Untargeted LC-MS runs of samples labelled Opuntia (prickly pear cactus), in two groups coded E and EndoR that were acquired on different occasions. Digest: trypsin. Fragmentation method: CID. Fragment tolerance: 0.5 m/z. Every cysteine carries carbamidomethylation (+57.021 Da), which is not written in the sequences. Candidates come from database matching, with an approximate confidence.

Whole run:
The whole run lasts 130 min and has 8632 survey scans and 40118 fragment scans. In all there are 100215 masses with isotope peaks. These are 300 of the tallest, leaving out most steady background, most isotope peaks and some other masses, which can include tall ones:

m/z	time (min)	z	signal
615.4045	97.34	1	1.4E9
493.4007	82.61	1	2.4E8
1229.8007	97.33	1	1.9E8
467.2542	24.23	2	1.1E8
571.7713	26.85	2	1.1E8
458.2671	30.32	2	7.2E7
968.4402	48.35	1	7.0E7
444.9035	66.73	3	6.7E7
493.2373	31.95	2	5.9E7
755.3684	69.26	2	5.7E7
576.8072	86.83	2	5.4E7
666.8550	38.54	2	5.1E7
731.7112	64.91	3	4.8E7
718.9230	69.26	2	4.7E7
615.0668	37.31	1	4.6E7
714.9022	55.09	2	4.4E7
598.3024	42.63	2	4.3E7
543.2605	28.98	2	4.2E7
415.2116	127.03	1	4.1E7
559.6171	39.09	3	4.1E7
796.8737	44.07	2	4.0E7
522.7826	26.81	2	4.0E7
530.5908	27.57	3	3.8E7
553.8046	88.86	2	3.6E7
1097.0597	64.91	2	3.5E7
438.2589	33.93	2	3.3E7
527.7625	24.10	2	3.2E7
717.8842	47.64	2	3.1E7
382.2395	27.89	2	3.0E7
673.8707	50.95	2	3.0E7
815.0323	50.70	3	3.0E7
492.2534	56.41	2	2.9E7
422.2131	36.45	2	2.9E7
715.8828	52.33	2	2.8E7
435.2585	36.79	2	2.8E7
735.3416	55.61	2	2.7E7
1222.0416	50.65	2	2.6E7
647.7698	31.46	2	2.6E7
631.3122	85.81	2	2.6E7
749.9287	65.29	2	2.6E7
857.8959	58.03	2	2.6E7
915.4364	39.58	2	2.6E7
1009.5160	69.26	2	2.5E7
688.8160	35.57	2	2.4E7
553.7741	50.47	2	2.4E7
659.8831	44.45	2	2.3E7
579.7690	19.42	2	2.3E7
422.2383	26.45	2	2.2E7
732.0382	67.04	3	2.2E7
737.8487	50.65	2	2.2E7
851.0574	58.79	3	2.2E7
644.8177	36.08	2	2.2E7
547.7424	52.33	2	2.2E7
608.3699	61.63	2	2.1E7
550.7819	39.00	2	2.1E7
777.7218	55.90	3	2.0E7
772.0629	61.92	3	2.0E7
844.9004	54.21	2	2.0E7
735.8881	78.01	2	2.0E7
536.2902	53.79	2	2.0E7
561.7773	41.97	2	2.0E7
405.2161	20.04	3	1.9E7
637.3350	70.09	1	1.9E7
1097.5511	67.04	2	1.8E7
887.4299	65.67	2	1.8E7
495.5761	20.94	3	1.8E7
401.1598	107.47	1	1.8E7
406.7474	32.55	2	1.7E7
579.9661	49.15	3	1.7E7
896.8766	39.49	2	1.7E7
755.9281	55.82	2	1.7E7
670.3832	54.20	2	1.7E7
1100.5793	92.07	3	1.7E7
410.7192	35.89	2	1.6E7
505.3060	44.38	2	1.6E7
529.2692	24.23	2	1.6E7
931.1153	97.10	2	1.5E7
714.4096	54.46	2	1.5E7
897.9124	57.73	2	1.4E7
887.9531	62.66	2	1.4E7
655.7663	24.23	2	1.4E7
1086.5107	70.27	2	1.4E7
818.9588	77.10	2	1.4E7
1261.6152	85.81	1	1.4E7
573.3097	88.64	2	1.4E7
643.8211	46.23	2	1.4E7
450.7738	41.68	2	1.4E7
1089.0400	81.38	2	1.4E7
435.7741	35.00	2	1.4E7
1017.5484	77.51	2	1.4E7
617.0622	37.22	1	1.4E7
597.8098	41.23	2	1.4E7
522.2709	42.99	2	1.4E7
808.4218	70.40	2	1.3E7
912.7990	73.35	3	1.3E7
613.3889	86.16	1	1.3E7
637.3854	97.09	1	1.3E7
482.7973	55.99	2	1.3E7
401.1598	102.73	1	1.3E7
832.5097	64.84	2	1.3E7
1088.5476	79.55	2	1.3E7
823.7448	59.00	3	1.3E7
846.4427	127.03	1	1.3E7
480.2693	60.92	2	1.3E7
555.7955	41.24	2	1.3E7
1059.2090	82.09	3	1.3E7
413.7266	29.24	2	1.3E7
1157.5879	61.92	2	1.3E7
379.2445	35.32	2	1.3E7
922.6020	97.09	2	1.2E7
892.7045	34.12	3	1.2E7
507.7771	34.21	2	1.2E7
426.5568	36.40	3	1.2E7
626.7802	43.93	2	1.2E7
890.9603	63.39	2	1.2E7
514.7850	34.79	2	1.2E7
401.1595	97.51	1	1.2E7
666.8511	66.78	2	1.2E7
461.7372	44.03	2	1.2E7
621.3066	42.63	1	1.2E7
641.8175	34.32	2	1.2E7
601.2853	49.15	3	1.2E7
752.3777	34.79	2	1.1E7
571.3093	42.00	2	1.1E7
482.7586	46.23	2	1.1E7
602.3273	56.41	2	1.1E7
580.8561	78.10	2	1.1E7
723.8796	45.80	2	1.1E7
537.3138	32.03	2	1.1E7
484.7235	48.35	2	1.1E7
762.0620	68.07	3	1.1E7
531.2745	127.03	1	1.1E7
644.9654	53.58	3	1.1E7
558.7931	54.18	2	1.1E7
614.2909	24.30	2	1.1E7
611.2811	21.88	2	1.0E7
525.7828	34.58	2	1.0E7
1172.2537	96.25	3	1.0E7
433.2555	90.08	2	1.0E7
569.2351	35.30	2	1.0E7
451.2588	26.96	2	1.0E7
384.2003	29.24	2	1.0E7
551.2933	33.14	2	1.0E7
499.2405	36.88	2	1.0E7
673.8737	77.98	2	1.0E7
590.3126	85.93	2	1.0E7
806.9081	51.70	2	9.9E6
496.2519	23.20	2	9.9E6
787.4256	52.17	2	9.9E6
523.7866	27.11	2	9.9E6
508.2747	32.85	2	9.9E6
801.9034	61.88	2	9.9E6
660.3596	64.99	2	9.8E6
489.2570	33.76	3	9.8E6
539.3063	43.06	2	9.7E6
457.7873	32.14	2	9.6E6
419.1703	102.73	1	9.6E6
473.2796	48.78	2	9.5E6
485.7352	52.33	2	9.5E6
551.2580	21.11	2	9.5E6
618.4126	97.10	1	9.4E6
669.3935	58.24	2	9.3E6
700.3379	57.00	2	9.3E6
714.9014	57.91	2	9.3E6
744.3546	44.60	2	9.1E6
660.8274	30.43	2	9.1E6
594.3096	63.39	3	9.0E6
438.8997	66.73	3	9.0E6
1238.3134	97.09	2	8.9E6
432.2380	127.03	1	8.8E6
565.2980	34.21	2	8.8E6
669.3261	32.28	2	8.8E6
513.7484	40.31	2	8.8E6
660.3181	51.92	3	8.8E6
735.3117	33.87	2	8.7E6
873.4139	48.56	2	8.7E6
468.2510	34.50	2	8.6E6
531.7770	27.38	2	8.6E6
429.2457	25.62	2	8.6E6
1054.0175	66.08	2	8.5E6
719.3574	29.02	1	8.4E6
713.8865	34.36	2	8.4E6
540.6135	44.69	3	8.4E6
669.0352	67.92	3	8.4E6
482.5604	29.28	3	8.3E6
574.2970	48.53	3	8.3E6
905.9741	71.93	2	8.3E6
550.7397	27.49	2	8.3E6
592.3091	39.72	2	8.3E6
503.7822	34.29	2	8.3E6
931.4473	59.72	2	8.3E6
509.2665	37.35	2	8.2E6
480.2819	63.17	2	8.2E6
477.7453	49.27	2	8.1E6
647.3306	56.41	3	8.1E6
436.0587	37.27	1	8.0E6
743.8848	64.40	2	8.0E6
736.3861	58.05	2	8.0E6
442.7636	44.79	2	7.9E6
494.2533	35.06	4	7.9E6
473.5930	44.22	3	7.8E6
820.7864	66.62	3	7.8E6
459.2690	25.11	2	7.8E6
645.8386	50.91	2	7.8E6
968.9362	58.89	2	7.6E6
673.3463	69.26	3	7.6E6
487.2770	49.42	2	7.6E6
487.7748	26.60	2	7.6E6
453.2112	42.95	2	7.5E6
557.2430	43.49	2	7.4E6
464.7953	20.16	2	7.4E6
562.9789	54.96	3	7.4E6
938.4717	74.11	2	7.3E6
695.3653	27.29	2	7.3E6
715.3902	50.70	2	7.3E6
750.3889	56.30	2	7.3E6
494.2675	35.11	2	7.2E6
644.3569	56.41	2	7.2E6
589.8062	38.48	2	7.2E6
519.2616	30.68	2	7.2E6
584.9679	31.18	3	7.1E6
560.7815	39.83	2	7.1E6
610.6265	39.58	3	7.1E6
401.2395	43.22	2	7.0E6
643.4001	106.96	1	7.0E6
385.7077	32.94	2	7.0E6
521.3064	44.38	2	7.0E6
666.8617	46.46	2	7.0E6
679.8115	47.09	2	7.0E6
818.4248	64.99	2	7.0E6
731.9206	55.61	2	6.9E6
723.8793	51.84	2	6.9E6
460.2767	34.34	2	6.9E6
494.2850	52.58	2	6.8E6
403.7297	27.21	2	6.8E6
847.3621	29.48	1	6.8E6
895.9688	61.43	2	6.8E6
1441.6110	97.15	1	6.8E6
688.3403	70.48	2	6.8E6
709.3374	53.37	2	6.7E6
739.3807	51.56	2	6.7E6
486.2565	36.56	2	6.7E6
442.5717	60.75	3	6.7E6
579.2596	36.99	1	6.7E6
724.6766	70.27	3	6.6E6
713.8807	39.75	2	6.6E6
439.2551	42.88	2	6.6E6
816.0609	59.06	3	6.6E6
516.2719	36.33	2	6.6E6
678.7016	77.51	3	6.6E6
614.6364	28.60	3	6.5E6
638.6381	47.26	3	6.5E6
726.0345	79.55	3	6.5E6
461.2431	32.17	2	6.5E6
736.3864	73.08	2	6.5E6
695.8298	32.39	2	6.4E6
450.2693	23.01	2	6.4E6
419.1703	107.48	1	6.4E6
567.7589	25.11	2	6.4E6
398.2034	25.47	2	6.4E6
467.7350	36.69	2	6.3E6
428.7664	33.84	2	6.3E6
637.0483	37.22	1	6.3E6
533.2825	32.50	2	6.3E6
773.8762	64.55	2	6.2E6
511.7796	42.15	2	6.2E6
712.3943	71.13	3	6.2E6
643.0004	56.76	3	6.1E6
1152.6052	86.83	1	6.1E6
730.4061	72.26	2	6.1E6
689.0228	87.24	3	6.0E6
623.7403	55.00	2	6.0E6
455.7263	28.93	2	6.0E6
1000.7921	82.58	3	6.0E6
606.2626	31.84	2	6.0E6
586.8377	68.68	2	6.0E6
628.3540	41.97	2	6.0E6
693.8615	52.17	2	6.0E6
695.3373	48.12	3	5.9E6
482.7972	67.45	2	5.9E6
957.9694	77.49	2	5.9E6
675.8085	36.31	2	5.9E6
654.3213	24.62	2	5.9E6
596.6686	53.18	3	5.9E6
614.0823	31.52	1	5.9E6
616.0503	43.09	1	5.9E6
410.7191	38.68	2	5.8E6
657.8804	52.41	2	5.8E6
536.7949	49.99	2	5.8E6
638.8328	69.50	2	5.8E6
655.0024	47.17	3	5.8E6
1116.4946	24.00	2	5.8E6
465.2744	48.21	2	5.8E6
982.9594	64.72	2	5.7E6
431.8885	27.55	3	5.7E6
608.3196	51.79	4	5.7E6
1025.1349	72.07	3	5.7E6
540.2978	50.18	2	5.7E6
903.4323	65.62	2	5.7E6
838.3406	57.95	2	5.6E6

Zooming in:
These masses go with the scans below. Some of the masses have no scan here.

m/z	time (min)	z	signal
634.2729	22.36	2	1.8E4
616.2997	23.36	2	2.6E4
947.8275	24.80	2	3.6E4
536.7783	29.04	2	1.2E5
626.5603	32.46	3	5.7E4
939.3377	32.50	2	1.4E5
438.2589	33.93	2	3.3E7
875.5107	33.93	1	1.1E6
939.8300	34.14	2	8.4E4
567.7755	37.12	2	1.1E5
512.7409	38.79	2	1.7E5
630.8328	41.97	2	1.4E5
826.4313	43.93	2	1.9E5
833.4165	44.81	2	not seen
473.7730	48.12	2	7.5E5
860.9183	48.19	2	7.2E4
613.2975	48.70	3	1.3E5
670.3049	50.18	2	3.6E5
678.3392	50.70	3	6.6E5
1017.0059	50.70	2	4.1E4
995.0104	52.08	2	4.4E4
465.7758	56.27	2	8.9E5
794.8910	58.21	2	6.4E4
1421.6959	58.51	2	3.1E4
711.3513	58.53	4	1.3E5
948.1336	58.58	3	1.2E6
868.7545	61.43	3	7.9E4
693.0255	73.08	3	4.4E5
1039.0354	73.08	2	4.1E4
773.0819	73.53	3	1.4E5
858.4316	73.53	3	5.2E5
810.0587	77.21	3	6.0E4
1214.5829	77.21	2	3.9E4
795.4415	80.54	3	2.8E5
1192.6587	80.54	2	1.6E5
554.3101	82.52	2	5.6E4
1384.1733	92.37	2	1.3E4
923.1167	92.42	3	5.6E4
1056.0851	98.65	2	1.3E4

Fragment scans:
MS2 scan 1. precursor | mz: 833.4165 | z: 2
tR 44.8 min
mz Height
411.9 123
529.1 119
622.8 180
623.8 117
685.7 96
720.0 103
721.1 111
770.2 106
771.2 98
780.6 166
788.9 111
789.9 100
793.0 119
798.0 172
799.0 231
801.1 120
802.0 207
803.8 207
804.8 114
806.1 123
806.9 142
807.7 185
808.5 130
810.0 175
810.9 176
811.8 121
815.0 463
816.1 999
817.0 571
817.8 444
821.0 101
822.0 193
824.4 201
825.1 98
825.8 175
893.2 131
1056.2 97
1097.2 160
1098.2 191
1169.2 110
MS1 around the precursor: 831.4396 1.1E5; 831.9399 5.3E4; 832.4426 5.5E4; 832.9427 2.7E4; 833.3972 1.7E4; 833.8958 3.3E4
Assignments: no assignments
Possible identities: unassigned

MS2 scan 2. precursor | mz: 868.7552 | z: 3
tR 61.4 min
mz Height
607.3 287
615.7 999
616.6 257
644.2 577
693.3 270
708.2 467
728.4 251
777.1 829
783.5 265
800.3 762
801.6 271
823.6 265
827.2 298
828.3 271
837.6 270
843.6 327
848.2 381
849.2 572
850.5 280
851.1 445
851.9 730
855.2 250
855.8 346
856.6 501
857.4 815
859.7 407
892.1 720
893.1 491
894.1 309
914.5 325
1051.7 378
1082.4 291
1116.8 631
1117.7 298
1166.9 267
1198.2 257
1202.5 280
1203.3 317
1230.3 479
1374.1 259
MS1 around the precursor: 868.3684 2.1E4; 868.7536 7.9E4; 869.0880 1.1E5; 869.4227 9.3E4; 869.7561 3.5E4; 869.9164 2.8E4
Assignments: 615.7 [y10^2]; 644.2 [y11^2]; 708.2 [y12^2]; 777.1 [y6]; 800.3 [b15^2]; 857.4 [b16^2]; 892.1 [y7]; 893.1 [y7 iso1]; 914.5 [b17^2]; 1082.4 [b20-H2O^2]; 1116.8 [y19^2]; 1202.5 [y21^2]; 1230.3 [y10]
Possible identities:
#1 TVGDPFKSDIEQGPQIDPEQFEK	0.90

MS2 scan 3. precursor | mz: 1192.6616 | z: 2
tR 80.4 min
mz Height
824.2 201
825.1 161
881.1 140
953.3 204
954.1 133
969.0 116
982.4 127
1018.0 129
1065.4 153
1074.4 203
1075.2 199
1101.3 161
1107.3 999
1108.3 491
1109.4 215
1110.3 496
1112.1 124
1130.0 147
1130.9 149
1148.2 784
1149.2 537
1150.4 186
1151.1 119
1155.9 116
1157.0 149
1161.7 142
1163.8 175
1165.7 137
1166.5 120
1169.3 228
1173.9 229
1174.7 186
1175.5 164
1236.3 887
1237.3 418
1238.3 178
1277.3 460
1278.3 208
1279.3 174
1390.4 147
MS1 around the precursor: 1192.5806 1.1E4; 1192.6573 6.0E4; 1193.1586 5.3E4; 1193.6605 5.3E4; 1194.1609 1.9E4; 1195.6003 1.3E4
Assignments: 881.1 [b9]; 1107.3 [b11]; 1108.3 [b11 iso1]; 1148.2 [y12]; 1149.2 [y12 iso1]; 1163.8 [y23^2]; 1236.3 [b12]; 1237.3 [b12 iso1]; 1277.3 [y13]; 1278.3 [y13 iso1]; 1390.4 [y14]
Possible identities:
#1 GLIKPGESVLIEPTSGNTGIALAF	0.85

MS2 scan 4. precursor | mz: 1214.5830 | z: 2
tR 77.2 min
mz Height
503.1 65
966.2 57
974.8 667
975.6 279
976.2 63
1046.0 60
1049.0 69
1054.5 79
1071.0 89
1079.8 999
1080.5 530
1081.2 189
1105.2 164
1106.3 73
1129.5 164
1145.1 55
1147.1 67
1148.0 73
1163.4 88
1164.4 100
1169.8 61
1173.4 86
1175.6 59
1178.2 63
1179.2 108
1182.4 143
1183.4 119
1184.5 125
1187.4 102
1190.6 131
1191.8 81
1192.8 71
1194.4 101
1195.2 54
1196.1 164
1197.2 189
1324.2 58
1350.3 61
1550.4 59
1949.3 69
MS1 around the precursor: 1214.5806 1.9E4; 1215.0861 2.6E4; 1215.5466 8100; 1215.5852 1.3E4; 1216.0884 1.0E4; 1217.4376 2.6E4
Assignments: 503.1 [y5]; 966.2 [y18-H2O^2]; 974.8 [y18^2]; 1071.0 [y20-H2O^2]; 1079.8 [y20^2 or b11]; 1129.5 [y21^2]
Possible identities:
#1 GLVPLPGSNDESWCQGLDGLASR	0.60

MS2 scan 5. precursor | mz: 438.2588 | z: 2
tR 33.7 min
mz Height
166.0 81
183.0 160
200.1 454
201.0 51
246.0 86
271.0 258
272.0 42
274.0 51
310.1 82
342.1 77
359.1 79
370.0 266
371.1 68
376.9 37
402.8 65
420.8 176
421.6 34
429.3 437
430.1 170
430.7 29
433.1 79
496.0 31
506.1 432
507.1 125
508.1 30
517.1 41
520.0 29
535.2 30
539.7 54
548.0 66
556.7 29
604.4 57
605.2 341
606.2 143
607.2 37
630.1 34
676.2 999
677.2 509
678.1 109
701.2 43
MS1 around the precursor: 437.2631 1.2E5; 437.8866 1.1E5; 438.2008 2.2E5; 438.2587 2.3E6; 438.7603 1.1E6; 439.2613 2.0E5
Assignments: 183.0 [b2-NH3]; 200.1 [b2]; 246.0 [y2]; 271.0 [b3]; 359.1 [y3]; 370.0 [b4]; 371.1 [b4 iso1]; 429.3 [parent-H2O^2]; 430.1 [parent-NH3^2]; 506.1 [y4]; 507.1 [y4 iso1]; 517.1 [b5]; 605.2 [y5]; 606.2 [y5 iso1]; 630.1 [b6]; 676.2 [y6]; 677.2 [y6 iso1]; 701.2 [b7]
Possible identities:
#1 AQAVFLAR	0.99

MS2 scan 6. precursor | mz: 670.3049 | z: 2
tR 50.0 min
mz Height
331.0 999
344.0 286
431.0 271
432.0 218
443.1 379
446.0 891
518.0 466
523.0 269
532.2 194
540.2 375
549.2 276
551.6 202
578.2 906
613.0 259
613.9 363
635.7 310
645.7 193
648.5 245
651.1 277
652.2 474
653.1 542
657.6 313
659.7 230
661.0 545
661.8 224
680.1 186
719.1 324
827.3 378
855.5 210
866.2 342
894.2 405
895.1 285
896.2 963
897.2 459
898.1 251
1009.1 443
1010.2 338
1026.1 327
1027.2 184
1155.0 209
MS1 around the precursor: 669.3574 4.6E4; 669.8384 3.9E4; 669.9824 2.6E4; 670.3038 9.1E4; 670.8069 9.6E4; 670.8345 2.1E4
Assignments: 331.0 [y3]; 446.0 [y4]; 578.2 [y9^2]; 661.0 [parent-H2O^2]; 719.1 [y6]; 866.2 [y7]; 894.2 [b7]; 895.1 [b7 iso1]; 1009.1 [b8]; 1010.2 [b8 iso1]; 1026.1 [y8]; 1027.2 [y8 iso1]; 1155.0 [y9]
Possible identities:
#1 ALECFCLDPSK	0.99

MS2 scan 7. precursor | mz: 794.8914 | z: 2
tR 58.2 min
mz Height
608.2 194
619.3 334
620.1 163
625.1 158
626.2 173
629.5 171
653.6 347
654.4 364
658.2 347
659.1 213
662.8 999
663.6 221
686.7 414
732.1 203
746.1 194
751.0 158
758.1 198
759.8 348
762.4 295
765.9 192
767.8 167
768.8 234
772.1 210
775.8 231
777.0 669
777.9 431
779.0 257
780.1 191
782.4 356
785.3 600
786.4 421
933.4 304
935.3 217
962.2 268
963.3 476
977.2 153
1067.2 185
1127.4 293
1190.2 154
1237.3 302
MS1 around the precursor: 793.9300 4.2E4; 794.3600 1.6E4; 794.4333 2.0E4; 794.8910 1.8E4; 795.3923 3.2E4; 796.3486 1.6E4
Assignments: 619.3 [y5]; 662.8 [y12^2]; 1237.3 [y11]
Possible identities:
#1 TYSPYSSALETLEK	0.55

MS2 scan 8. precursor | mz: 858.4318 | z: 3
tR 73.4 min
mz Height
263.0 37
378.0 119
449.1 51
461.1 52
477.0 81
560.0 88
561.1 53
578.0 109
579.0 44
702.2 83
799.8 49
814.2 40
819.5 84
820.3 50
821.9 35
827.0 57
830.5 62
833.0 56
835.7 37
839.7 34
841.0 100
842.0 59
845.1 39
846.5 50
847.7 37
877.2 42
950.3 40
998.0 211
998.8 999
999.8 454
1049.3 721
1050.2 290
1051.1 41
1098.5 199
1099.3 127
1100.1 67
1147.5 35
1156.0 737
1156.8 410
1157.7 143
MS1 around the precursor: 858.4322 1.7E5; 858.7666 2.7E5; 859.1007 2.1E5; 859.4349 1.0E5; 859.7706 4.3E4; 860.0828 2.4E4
Assignments: 263.0 [b2]; 378.0 [b3]; 449.1 [a4]; 477.0 [y5 or b4]; 560.0 [b5-H2O]; 578.0 [b5]; 579.0 [b5 iso1]; 950.3 [y18^2]; 998.8 [y19^2]; 1049.3 [b19^2 or y20^2]; 1098.5 [y21^2]; 1156.0 [y22^2]
Possible identities:
#1 VYDVTPFLDDHPGGDEILLTATGK	0.90

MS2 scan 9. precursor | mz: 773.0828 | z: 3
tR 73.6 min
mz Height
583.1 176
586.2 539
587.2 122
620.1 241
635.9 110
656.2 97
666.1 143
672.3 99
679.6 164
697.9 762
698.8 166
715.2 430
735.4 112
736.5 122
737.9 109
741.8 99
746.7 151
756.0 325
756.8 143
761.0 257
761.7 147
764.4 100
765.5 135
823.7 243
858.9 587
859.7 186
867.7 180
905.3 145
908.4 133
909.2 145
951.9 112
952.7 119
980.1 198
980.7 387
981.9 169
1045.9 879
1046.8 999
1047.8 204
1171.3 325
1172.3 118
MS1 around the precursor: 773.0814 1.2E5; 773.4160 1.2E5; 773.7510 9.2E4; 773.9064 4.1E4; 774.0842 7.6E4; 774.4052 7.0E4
Assignments: 672.3 [b7]; 697.9 [y20^3]; 823.7 [y15^2]; 858.9 [y16^2]; 908.4 [y17^2]; 951.9 [y18^2]; 980.1 [b19^2]; 980.7 [y19^2]; 1045.9 [y20^2]
Possible identities:
#1 ILMGSVASYVMSN(deam)AHVPVTIVK	0.65

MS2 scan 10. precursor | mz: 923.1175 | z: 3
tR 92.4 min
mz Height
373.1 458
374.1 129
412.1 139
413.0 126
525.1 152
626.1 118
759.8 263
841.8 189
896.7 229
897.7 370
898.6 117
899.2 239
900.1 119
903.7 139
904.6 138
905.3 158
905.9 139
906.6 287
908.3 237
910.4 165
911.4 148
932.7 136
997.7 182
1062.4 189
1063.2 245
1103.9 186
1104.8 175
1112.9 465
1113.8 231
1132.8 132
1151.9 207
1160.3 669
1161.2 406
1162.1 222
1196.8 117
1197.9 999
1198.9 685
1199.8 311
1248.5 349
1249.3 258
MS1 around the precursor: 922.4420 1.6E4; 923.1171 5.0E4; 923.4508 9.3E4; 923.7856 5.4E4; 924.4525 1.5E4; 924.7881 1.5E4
Assignments: 373.1 [y3]; 374.1 [y3 iso1]; 759.8 [b14^2]; 841.8 [b15^2]; 897.7 [b16^2]; 1062.4 [b19^2]; 1112.9 [b20^2]; 1197.9 [b22^2]; 1248.5 [b23^2]
Possible identities:
#1 IPSLDEDYGQEAAEYLSELTLGTPR	0.60

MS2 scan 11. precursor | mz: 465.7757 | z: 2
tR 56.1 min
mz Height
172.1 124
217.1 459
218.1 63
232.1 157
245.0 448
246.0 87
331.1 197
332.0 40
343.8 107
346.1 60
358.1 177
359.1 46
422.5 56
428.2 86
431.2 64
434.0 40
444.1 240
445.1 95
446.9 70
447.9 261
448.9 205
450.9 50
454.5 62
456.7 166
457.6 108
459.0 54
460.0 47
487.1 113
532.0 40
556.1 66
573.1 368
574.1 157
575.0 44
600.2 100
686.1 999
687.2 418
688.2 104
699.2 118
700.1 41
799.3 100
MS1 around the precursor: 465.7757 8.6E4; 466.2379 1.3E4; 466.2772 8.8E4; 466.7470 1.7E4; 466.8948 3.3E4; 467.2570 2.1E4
Assignments: 217.1 [a2]; 232.1 [y2]; 245.0 [b2]; 331.1 [y3]; 343.8 [y6^2]; 358.1 [b3]; 359.1 [b3 iso1]; 444.1 [y4]; 445.1 [y4 iso1]; 456.7 [parent-H2O^2]; 487.1 [b4]; 556.1 [y5-NH3]; 573.1 [y5]; 574.1 [y5 iso1]; 600.2 [b5]; 686.1 [y6]; 687.2 [y6 iso1]; 699.2 [b6]; 700.1 [b6 iso1]; 799.3 [y7]
Possible identities:
#1 MLLELVGR	0.99

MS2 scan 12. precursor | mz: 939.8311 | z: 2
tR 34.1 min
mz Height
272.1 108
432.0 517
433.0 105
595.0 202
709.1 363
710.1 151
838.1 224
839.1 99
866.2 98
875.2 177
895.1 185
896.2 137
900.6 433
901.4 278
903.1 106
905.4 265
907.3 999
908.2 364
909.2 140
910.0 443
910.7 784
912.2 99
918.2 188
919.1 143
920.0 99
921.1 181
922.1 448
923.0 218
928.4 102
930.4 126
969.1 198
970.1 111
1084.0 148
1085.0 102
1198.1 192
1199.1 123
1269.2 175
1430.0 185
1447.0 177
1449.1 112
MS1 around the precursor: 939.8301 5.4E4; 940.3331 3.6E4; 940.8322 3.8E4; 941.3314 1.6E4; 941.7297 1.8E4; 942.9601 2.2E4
Assignments: 272.1 [y2]; 432.0 [y3]; 433.0 [y3 iso1]; 595.0 [y4]; 709.1 [y5]; 710.1 [y5 iso1]; 838.1 [y6]; 839.1 [y6 iso1]; 910.0 [b8]; 930.4 [parent-H2O^2]; 969.1 [y7]; 970.1 [y7 iso1]; 1084.0 [y8]; 1085.0 [y8 iso1]; 1198.1 [y9]; 1199.1 [y9 iso1]; 1269.2 [y10]; 1430.0 [b12-NH3]; 1447.0 [b12]
Possible identities:
#1 SCDSCANN(deam)MENYCPR	0.80
#2 SCDSCANNMEN(deam)YCPR	0.10
These differ only in where the modification sits.

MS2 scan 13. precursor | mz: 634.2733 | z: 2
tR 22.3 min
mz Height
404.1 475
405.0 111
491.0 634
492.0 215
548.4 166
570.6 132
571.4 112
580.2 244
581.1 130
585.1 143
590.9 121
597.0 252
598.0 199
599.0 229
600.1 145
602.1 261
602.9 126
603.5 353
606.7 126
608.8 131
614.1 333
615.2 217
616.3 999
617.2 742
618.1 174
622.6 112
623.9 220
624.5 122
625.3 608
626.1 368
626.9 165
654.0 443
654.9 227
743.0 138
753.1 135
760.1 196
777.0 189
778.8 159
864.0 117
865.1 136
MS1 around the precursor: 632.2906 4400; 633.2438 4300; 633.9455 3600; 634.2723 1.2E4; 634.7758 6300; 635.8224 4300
Assignments: 404.1 [y3]; 405.0 [y3 iso1]; 491.0 [y4]; 492.0 [y4 iso1]; 614.1 [b6]; 625.3 [parent-H2O^2]; 626.1 [parent-NH3^2]; 654.0 [y5]; 654.9 [y5 iso1]; 753.1 [y6]; 760.1 [b7-NH3]; 777.0 [b7]; 864.0 [b8]
Possible identities:
#1 GDNNNVYSPCK	0.98

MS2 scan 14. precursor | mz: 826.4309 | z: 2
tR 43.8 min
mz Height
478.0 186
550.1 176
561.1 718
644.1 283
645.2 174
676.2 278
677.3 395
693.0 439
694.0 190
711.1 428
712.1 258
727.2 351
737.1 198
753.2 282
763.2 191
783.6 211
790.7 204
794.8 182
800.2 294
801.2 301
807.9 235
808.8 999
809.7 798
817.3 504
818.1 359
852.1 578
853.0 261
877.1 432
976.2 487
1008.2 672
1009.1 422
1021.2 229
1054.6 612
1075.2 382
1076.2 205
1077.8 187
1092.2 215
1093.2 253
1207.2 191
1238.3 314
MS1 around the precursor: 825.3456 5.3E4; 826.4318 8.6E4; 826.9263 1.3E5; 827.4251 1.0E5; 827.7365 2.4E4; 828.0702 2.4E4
Assignments: 478.0 [y4]; 644.1 [b6]; 727.2 [y14^2]; 737.1 [y7]; 800.2 [b8]; 817.3 [parent-H2O^2]; 852.1 [y8]; 853.0 [y8 iso1]; 1008.2 [y10]; 1009.1 [y10 iso1]; 1207.2 [y12]
Possible identities:
#1 VVVFAQGVDTSATETK	0.90

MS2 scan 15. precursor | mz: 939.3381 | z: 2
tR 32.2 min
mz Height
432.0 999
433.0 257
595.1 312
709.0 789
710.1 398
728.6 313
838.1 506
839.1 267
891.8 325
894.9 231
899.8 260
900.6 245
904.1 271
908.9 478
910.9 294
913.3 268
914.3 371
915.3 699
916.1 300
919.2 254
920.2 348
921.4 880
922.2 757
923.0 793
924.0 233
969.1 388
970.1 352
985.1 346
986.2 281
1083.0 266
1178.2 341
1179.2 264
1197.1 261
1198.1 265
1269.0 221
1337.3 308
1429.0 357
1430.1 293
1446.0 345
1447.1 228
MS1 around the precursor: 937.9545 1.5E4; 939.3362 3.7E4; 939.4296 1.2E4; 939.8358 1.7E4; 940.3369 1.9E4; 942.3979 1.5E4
Assignments: 432.0 [y3]; 433.0 [y3 iso1]; 595.1 [y4]; 709.0 [y5]; 710.1 [y5 iso1]; 838.1 [y6]; 839.1 [y6 iso1]; 969.1 [y7]; 1197.1 [y9]
Possible identities:
#1 SCDSCANNMENYCPR	0.99

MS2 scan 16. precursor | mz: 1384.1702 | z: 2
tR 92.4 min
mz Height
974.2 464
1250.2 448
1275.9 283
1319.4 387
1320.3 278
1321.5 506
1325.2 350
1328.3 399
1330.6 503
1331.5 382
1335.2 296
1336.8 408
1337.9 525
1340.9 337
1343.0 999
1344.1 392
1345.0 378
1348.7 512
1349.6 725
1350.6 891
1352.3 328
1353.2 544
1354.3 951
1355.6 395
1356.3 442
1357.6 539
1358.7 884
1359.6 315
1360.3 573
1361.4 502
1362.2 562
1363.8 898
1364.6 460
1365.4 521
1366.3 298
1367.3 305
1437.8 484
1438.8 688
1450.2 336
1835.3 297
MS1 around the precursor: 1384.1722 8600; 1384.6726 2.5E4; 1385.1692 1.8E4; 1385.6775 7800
Assignments: no assignments
Possible identities:
#1 IPSLDEDYGQEAAEYLSELTLGTPR	0.60

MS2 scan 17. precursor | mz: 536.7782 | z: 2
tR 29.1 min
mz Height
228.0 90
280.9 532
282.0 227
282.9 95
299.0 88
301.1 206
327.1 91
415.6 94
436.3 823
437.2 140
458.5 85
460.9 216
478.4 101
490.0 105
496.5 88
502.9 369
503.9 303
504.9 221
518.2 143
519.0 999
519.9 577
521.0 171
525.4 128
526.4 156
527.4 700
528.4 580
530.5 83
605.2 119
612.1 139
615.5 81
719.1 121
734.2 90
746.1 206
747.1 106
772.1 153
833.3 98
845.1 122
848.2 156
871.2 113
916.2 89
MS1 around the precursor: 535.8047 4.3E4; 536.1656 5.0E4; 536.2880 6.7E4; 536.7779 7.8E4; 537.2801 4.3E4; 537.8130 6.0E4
Assignments: 228.0 [b3]; 280.9 [y5^2]; 299.0 [a4]; 301.1 [y3]; 327.1 [b4]; 458.5 [y9^2]; 460.9 [y4]; 527.4 [parent-H2O^2]; 612.1 [b7]; 746.1 [y7]; 747.1 [y7 iso1]; 772.1 [b8]; 845.1 [y8]; 916.2 [y9]
Possible identities:
#1 GVAVDAVCPGK	0.95

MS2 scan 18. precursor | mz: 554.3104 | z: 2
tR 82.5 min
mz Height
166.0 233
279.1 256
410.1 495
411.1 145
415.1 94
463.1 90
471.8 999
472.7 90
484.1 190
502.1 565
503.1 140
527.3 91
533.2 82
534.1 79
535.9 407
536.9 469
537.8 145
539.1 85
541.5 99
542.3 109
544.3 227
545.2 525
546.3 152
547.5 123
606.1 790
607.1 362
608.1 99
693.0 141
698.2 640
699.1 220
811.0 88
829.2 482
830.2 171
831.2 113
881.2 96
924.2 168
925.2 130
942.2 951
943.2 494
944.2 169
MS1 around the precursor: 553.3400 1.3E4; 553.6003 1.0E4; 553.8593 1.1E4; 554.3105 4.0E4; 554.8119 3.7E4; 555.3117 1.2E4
Assignments: 166.0 [y1]; 279.1 [y2]; 410.1 [y3]; 411.1 [y3 iso1]; 415.1 [b4]; 484.1 [b5-H2O]; 502.1 [b5]; 503.1 [b5 iso1]; 545.2 [parent-H2O^2]; 606.1 [y5]; 607.1 [y5 iso1]; 693.0 [y6]; 698.2 [b7]; 699.1 [b7 iso1]; 829.2 [b8]; 830.2 [b8 iso1]; 881.2 [y8]; 942.2 [b9]; 943.2 [b9 iso1]
Possible identities:
#1 LITSSPVMLF	0.99

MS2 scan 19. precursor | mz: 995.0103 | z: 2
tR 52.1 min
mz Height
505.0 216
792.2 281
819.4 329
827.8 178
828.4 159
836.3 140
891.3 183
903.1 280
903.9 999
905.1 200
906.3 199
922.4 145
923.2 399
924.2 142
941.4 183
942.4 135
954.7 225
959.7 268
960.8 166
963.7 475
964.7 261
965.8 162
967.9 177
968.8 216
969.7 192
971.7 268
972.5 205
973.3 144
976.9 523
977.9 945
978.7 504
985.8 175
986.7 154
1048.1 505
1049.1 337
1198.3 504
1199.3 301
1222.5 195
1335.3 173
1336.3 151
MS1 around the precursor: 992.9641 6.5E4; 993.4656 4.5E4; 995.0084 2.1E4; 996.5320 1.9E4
Assignments: 505.0 [y4]; 941.4 [b9]; 942.4 [b9 iso1]; 985.8 [parent-H2O^2]; 1048.1 [y10]; 1049.1 [y10 iso1]; 1335.3 [y13]; 1336.3 [y13 iso1]
Possible identities:
#1 QVDVVISTVGSSQLADQDK	0.60

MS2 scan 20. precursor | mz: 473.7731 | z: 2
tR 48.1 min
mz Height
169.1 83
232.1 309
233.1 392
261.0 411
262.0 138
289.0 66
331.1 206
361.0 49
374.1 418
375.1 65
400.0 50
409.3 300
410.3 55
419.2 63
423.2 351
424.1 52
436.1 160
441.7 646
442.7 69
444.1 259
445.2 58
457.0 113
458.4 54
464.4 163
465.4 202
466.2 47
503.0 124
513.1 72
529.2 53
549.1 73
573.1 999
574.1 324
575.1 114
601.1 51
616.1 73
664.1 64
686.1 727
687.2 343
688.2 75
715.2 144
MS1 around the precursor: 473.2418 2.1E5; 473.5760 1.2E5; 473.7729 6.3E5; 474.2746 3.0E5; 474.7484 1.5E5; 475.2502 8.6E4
Relative to scan 11, this peptide measures about 15.99 Da heavier. Recurring here: that scan's y2, y3, y4, y5 and y6. Moved by the same mass: that scan's b2 to 261.0, b3 to 374.1, b4 to 503.0, b5 to 616.1, b6 to 715.2.
Assignments: 232.1 [y2]; 233.1 [a2]; 261.0 [b2]; 331.1 [y3]; 374.1 [b3]; 375.1 [b3 iso1]; 444.1 [y4]; 445.2 [y4 iso1]; 464.4 [parent-H2O^2]; 465.4 [parent-NH3^2]; 503.0 [b4]; 573.1 [y5]; 574.1 [y5 iso1]; 616.1 [b5]; 686.1 [y6]; 687.2 [y6 iso1]; 715.2 [b6]
Possible identities:
#1 M(ox)LLELVGR	0.99

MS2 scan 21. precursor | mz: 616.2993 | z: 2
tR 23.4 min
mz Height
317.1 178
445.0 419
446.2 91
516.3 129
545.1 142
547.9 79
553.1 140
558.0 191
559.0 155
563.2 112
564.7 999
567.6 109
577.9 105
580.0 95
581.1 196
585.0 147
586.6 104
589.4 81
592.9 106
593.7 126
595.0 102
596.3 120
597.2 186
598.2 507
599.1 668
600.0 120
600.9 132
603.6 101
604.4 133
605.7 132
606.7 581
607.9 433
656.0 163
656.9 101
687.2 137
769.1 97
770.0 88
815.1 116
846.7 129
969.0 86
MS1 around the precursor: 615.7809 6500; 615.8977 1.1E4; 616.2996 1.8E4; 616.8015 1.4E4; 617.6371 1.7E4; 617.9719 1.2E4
Assignments: 317.1 [y3]; 445.0 [y4]; 446.2 [y4 iso1]; 516.3 [y9^2]; 545.1 [b5]; 558.0 [y5]; 656.0 [b6-H2O]; 687.2 [y6]; 769.1 [b7-H2O]; 815.1 [y7]
Possible identities:
#1 EASEQEIQAAR	0.99

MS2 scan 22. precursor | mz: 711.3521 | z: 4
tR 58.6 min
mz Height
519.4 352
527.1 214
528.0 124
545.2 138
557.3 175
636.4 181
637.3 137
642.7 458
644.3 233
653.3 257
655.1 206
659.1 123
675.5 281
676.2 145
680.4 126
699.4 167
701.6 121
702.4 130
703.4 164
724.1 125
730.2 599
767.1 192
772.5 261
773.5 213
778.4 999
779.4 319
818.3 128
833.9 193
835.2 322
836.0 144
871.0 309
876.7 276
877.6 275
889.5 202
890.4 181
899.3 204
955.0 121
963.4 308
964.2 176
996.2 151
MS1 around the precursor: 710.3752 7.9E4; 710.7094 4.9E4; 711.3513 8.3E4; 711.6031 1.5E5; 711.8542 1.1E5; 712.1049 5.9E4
Assignments: 519.4 [y14^3]; 527.1 [b5 or y5-NH3]; 642.7 [y17^3]; 655.1 [b6]; 730.2 [y6]; 778.4 [y14^2]; 818.3 [b7]; 835.2 [y15^2]; 899.3 [y16^2 or b8-H2O]; 963.4 [y17^2]
Possible identities:
#1 TLQALQYVQQNPDEVCPAGWKPGDK	0.90

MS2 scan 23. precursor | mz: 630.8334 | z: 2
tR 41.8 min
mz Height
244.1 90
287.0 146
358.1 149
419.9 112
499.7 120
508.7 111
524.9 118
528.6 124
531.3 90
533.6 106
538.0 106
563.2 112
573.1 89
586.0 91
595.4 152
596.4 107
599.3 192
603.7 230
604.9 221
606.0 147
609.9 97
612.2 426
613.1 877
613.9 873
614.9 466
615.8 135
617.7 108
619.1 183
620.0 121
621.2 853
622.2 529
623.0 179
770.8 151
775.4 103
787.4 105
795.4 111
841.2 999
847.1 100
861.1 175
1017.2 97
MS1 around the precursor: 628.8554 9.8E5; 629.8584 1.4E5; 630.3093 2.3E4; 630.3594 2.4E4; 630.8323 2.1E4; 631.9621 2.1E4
Assignments: 244.1 [y2]; 287.0 [b4]; 358.1 [y3]; 787.4 [b8-NH3]; 861.1 [y7]
Possible identities:
#1 TGGAIQEFVNPK	0.90

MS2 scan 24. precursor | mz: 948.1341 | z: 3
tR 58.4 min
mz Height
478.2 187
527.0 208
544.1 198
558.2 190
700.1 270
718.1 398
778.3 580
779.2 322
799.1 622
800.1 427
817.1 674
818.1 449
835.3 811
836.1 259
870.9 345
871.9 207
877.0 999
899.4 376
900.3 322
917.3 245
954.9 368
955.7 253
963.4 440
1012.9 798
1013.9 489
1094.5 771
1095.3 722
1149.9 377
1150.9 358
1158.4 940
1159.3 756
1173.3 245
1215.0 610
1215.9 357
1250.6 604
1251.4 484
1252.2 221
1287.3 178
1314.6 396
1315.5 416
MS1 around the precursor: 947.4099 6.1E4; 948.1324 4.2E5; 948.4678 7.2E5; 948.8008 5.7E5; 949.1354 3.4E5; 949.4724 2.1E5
Same neutral mass as scan 22, at another charge and at about the same time. The peaks in common include scan 22's y14^2, y15^2 and y17^2.
Assignments: 478.2 [y9^2]; 544.1 [y5]; 558.2 [y10^2]; 778.3 [y14^2]; 835.3 [y15^2]; 877.0 [y23^3]; 899.4 [y16^2]; 917.3 [b8]; 963.4 [y17^2]; 1012.9 [y18^2]; 1094.5 [y19^2]; 1158.4 [y20^2]; 1215.0 [y21^2]; 1250.6 [y22^2]; 1314.6 [y23^2]
Possible identities:
#1 TLQALQYVQQNPDEVCPAGWKPGDK	0.99

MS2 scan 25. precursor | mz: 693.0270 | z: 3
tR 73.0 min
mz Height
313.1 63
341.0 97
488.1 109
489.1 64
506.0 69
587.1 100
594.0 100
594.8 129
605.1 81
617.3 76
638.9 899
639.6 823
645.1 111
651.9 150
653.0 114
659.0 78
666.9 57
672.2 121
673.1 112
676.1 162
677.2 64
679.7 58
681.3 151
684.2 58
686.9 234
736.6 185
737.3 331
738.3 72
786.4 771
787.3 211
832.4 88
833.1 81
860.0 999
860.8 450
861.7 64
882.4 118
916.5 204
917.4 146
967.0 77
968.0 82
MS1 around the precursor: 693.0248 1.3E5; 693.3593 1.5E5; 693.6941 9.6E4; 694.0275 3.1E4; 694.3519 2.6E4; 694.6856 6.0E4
Assignments: 341.0 [b4-H2O]; 488.1 [b5-H2O]; 645.1 [y17^3]; 651.9 [y11^2]; 681.3 [b13^2]; 737.3 [y13^2]; 786.4 [y14^2]; 860.0 [y15^2]; 916.5 [y16^2]; 967.0 [y17^2]
Possible identities:
#1 SGTLFVVADYGHLDLLNDK	0.99

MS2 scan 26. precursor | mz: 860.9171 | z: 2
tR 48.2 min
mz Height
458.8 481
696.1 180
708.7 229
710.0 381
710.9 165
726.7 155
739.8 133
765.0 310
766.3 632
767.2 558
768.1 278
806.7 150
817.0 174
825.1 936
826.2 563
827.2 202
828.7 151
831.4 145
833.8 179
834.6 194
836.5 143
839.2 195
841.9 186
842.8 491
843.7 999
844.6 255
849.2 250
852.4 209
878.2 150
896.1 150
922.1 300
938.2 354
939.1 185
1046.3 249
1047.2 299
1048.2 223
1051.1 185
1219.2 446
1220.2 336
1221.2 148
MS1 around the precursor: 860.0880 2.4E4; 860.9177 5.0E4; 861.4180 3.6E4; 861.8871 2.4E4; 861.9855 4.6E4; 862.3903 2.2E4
Assignments: 710.0 [y6]; 710.9 [y6 iso1]; 739.8 [y14^2]; 825.1 [y7]; 826.2 [y7 iso1]; 878.2 [b9-H2O]; 896.1 [b9]; 938.2 [y8]; 939.1 [y8 iso1]; 1051.1 [y9]; 1219.2 [y11]; 1220.2 [y11 iso1]
Possible identities:
#1 ELDGSPALIN(deam)SSPYEK	0.80

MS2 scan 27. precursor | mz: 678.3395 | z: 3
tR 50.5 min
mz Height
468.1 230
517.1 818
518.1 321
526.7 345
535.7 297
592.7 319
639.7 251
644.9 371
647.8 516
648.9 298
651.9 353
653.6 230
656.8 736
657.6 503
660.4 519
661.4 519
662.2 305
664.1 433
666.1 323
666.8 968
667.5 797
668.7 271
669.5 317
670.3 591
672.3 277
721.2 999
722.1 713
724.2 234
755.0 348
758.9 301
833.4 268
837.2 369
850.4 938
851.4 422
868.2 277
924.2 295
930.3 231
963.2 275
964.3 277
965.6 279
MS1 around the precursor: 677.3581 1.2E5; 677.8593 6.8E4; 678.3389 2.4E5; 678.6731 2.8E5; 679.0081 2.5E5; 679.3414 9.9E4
Assignments: 517.1 [y5]; 518.1 [y5 iso1]; 535.7 [b9^2]; 592.7 [b10^2]; 656.8 [b11^2]; 664.1 [y6]; 672.3 [parent-H2O^3]; 721.2 [y7]; 758.9 [b13^2]; 850.4 [y16^2]; 924.2 [y17^2]; 930.3 [b17^2]; 963.2 [y9]
Possible identities:
#1 WM(ox)TNVHSVVNQGFGATIR	0.99

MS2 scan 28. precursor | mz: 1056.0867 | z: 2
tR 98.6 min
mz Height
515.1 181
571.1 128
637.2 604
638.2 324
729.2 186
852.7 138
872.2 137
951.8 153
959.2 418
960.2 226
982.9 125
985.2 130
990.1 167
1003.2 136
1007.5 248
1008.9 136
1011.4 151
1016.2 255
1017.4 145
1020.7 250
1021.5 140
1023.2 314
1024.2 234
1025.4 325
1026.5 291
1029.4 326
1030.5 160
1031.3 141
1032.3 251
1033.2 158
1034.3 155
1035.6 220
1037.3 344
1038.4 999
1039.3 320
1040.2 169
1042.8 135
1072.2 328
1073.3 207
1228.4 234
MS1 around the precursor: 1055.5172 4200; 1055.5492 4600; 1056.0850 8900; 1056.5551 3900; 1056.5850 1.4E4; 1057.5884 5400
Assignments: 515.1 [b6 or y4]
Possible identities:
#1 GGEGDVGQRIRDEILVIQR at M+1	0.50

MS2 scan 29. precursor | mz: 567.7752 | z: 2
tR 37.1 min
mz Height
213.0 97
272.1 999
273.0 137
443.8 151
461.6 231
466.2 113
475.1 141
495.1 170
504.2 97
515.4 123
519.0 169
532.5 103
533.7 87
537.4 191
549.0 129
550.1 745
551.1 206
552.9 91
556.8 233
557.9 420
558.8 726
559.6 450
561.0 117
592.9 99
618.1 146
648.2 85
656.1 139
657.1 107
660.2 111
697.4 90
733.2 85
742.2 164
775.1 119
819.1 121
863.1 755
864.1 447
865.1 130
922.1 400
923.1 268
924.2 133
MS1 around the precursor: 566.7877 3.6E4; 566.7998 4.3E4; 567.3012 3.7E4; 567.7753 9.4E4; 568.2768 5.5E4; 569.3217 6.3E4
Assignments: 213.0 [b2]; 272.1 [y2]; 443.8 [y4]; 461.6 [y8^2]; 475.1 [b4]; 558.8 [parent-H2O^2]; 660.2 [y6]; 775.1 [y7]; 863.1 [b8]; 864.1 [b8 iso1]; 922.1 [y8]; 923.1 [y8 iso1]
Possible identities:
#1 VLFDESGDPR	0.99

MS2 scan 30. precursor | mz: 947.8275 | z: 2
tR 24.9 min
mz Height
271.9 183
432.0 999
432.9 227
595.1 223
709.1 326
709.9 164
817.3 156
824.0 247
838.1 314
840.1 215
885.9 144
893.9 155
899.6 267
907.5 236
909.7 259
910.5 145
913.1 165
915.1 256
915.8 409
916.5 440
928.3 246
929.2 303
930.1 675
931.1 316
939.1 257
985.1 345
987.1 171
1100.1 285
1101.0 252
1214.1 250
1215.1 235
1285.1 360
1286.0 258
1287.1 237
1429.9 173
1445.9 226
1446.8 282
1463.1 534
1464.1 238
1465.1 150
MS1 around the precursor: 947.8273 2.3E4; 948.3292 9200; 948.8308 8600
Against scan 15, the neutral mass is about 16.98 Da heavier. Shared peaks include that scan's y3, y4, y5 and y6. Moved by the same mass: scan 15's y9 to 1214.1.
Assignments: 271.9 [y2]; 432.0 [y3]; 432.9 [y3 iso1]; 595.1 [y4]; 709.1 [y5]; 709.9 [y5 iso1]; 824.0 [y13^2]; 838.1 [y6]; 985.1 [y7]; 1100.1 [y8]; 1101.0 [y8 iso1]; 1214.1 [y9]; 1215.1 [y9 iso1]; 1285.1 [y10]; 1286.0 [y10 iso1]; 1463.1 [b12]; 1464.1 [b12 iso1]
Possible identities:
#1 SCDSCANN(deam)M(ox)ENYCPR	0.85
#2 SCDSCAN(deam)NM(ox)ENYCPR	0.10
These differ only in where the modification sits.

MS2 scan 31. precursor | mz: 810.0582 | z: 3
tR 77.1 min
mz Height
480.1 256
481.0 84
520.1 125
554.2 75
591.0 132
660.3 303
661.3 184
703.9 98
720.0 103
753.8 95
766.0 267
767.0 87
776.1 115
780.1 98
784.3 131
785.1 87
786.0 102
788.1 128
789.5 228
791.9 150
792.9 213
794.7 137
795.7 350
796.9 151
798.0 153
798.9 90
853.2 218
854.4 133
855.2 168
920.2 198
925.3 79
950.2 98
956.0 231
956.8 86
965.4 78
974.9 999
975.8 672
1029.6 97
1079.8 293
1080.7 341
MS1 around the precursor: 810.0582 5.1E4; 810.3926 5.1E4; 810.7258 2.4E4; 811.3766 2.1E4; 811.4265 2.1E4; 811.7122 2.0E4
Assignments: 480.1 [b5]; 481.0 [b5 iso1]; 788.1 [y8 or y14-H2O^2]; 950.2 [b10]; 974.9 [y18^2]; 1079.8 [y20^2]
Possible identities:
#1 GLVPLPGSNDESWCQGLDGLASR	0.90

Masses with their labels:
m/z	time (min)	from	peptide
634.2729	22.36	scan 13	GDNNNVYSPCK
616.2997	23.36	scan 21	EASEQEIQAAR
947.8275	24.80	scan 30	SCDSCANN(deam)M(ox)ENYCPR (site uncertain)
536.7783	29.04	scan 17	GVAVDAVCPGK
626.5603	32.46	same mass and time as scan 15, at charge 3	SCDSCANNMENYCPR
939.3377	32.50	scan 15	SCDSCANNMENYCPR
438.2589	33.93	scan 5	AQAVFLAR
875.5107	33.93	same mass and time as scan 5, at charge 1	AQAVFLAR
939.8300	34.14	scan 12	SCDSCANN(deam)MENYCPR (site uncertain)
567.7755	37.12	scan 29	VLFDESGDPR
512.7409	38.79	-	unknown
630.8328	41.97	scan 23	TGGAIQEFVNPK
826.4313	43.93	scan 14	VVVFAQGVDTSATETK
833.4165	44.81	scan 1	unknown
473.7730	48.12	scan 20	M(ox)LLELVGR
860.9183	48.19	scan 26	ELDGSPALIN(deam)SSPYEK (uncertain)
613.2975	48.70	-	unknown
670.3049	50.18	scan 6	ALECFCLDPSK
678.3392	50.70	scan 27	WM(ox)TNVHSVVNQGFGATIR
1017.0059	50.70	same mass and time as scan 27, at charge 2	WM(ox)TNVHSVVNQGFGATIR
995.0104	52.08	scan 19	QVDVVISTVGSSQLADQDK (uncertain)
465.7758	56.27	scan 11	MLLELVGR
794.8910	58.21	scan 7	TYSPYSSALETLEK (uncertain)
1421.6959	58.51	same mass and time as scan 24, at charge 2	TLQALQYVQQNPDEVCPAGWKPGDK
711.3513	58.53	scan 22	TLQALQYVQQNPDEVCPAGWKPGDK
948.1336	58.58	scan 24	TLQALQYVQQNPDEVCPAGWKPGDK
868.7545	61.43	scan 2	TVGDPFKSDIEQGPQIDPEQFEK
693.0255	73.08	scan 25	SGTLFVVADYGHLDLLNDK
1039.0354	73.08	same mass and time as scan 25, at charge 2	SGTLFVVADYGHLDLLNDK
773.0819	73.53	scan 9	ILMGSVASYVMSN(deam)AHVPVTIVK (uncertain)
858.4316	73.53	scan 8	VYDVTPFLDDHPGGDEILLTATGK
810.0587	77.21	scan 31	GLVPLPGSNDESWCQGLDGLASR
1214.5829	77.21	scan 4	GLVPLPGSNDESWCQGLDGLASR (uncertain)
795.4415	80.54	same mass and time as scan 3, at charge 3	GLIKPGESVLIEPTSGNTGIALAF
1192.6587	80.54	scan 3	GLIKPGESVLIEPTSGNTGIALAF
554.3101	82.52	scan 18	LITSSPVMLF
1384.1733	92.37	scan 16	IPSLDEDYGQEAAEYLSELTLGTPR (uncertain)
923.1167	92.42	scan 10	IPSLDEDYGQEAAEYLSELTLGTPR (uncertain)
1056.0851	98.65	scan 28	GGEGDVGQRIRDEILVIQR at M+1 (uncertain)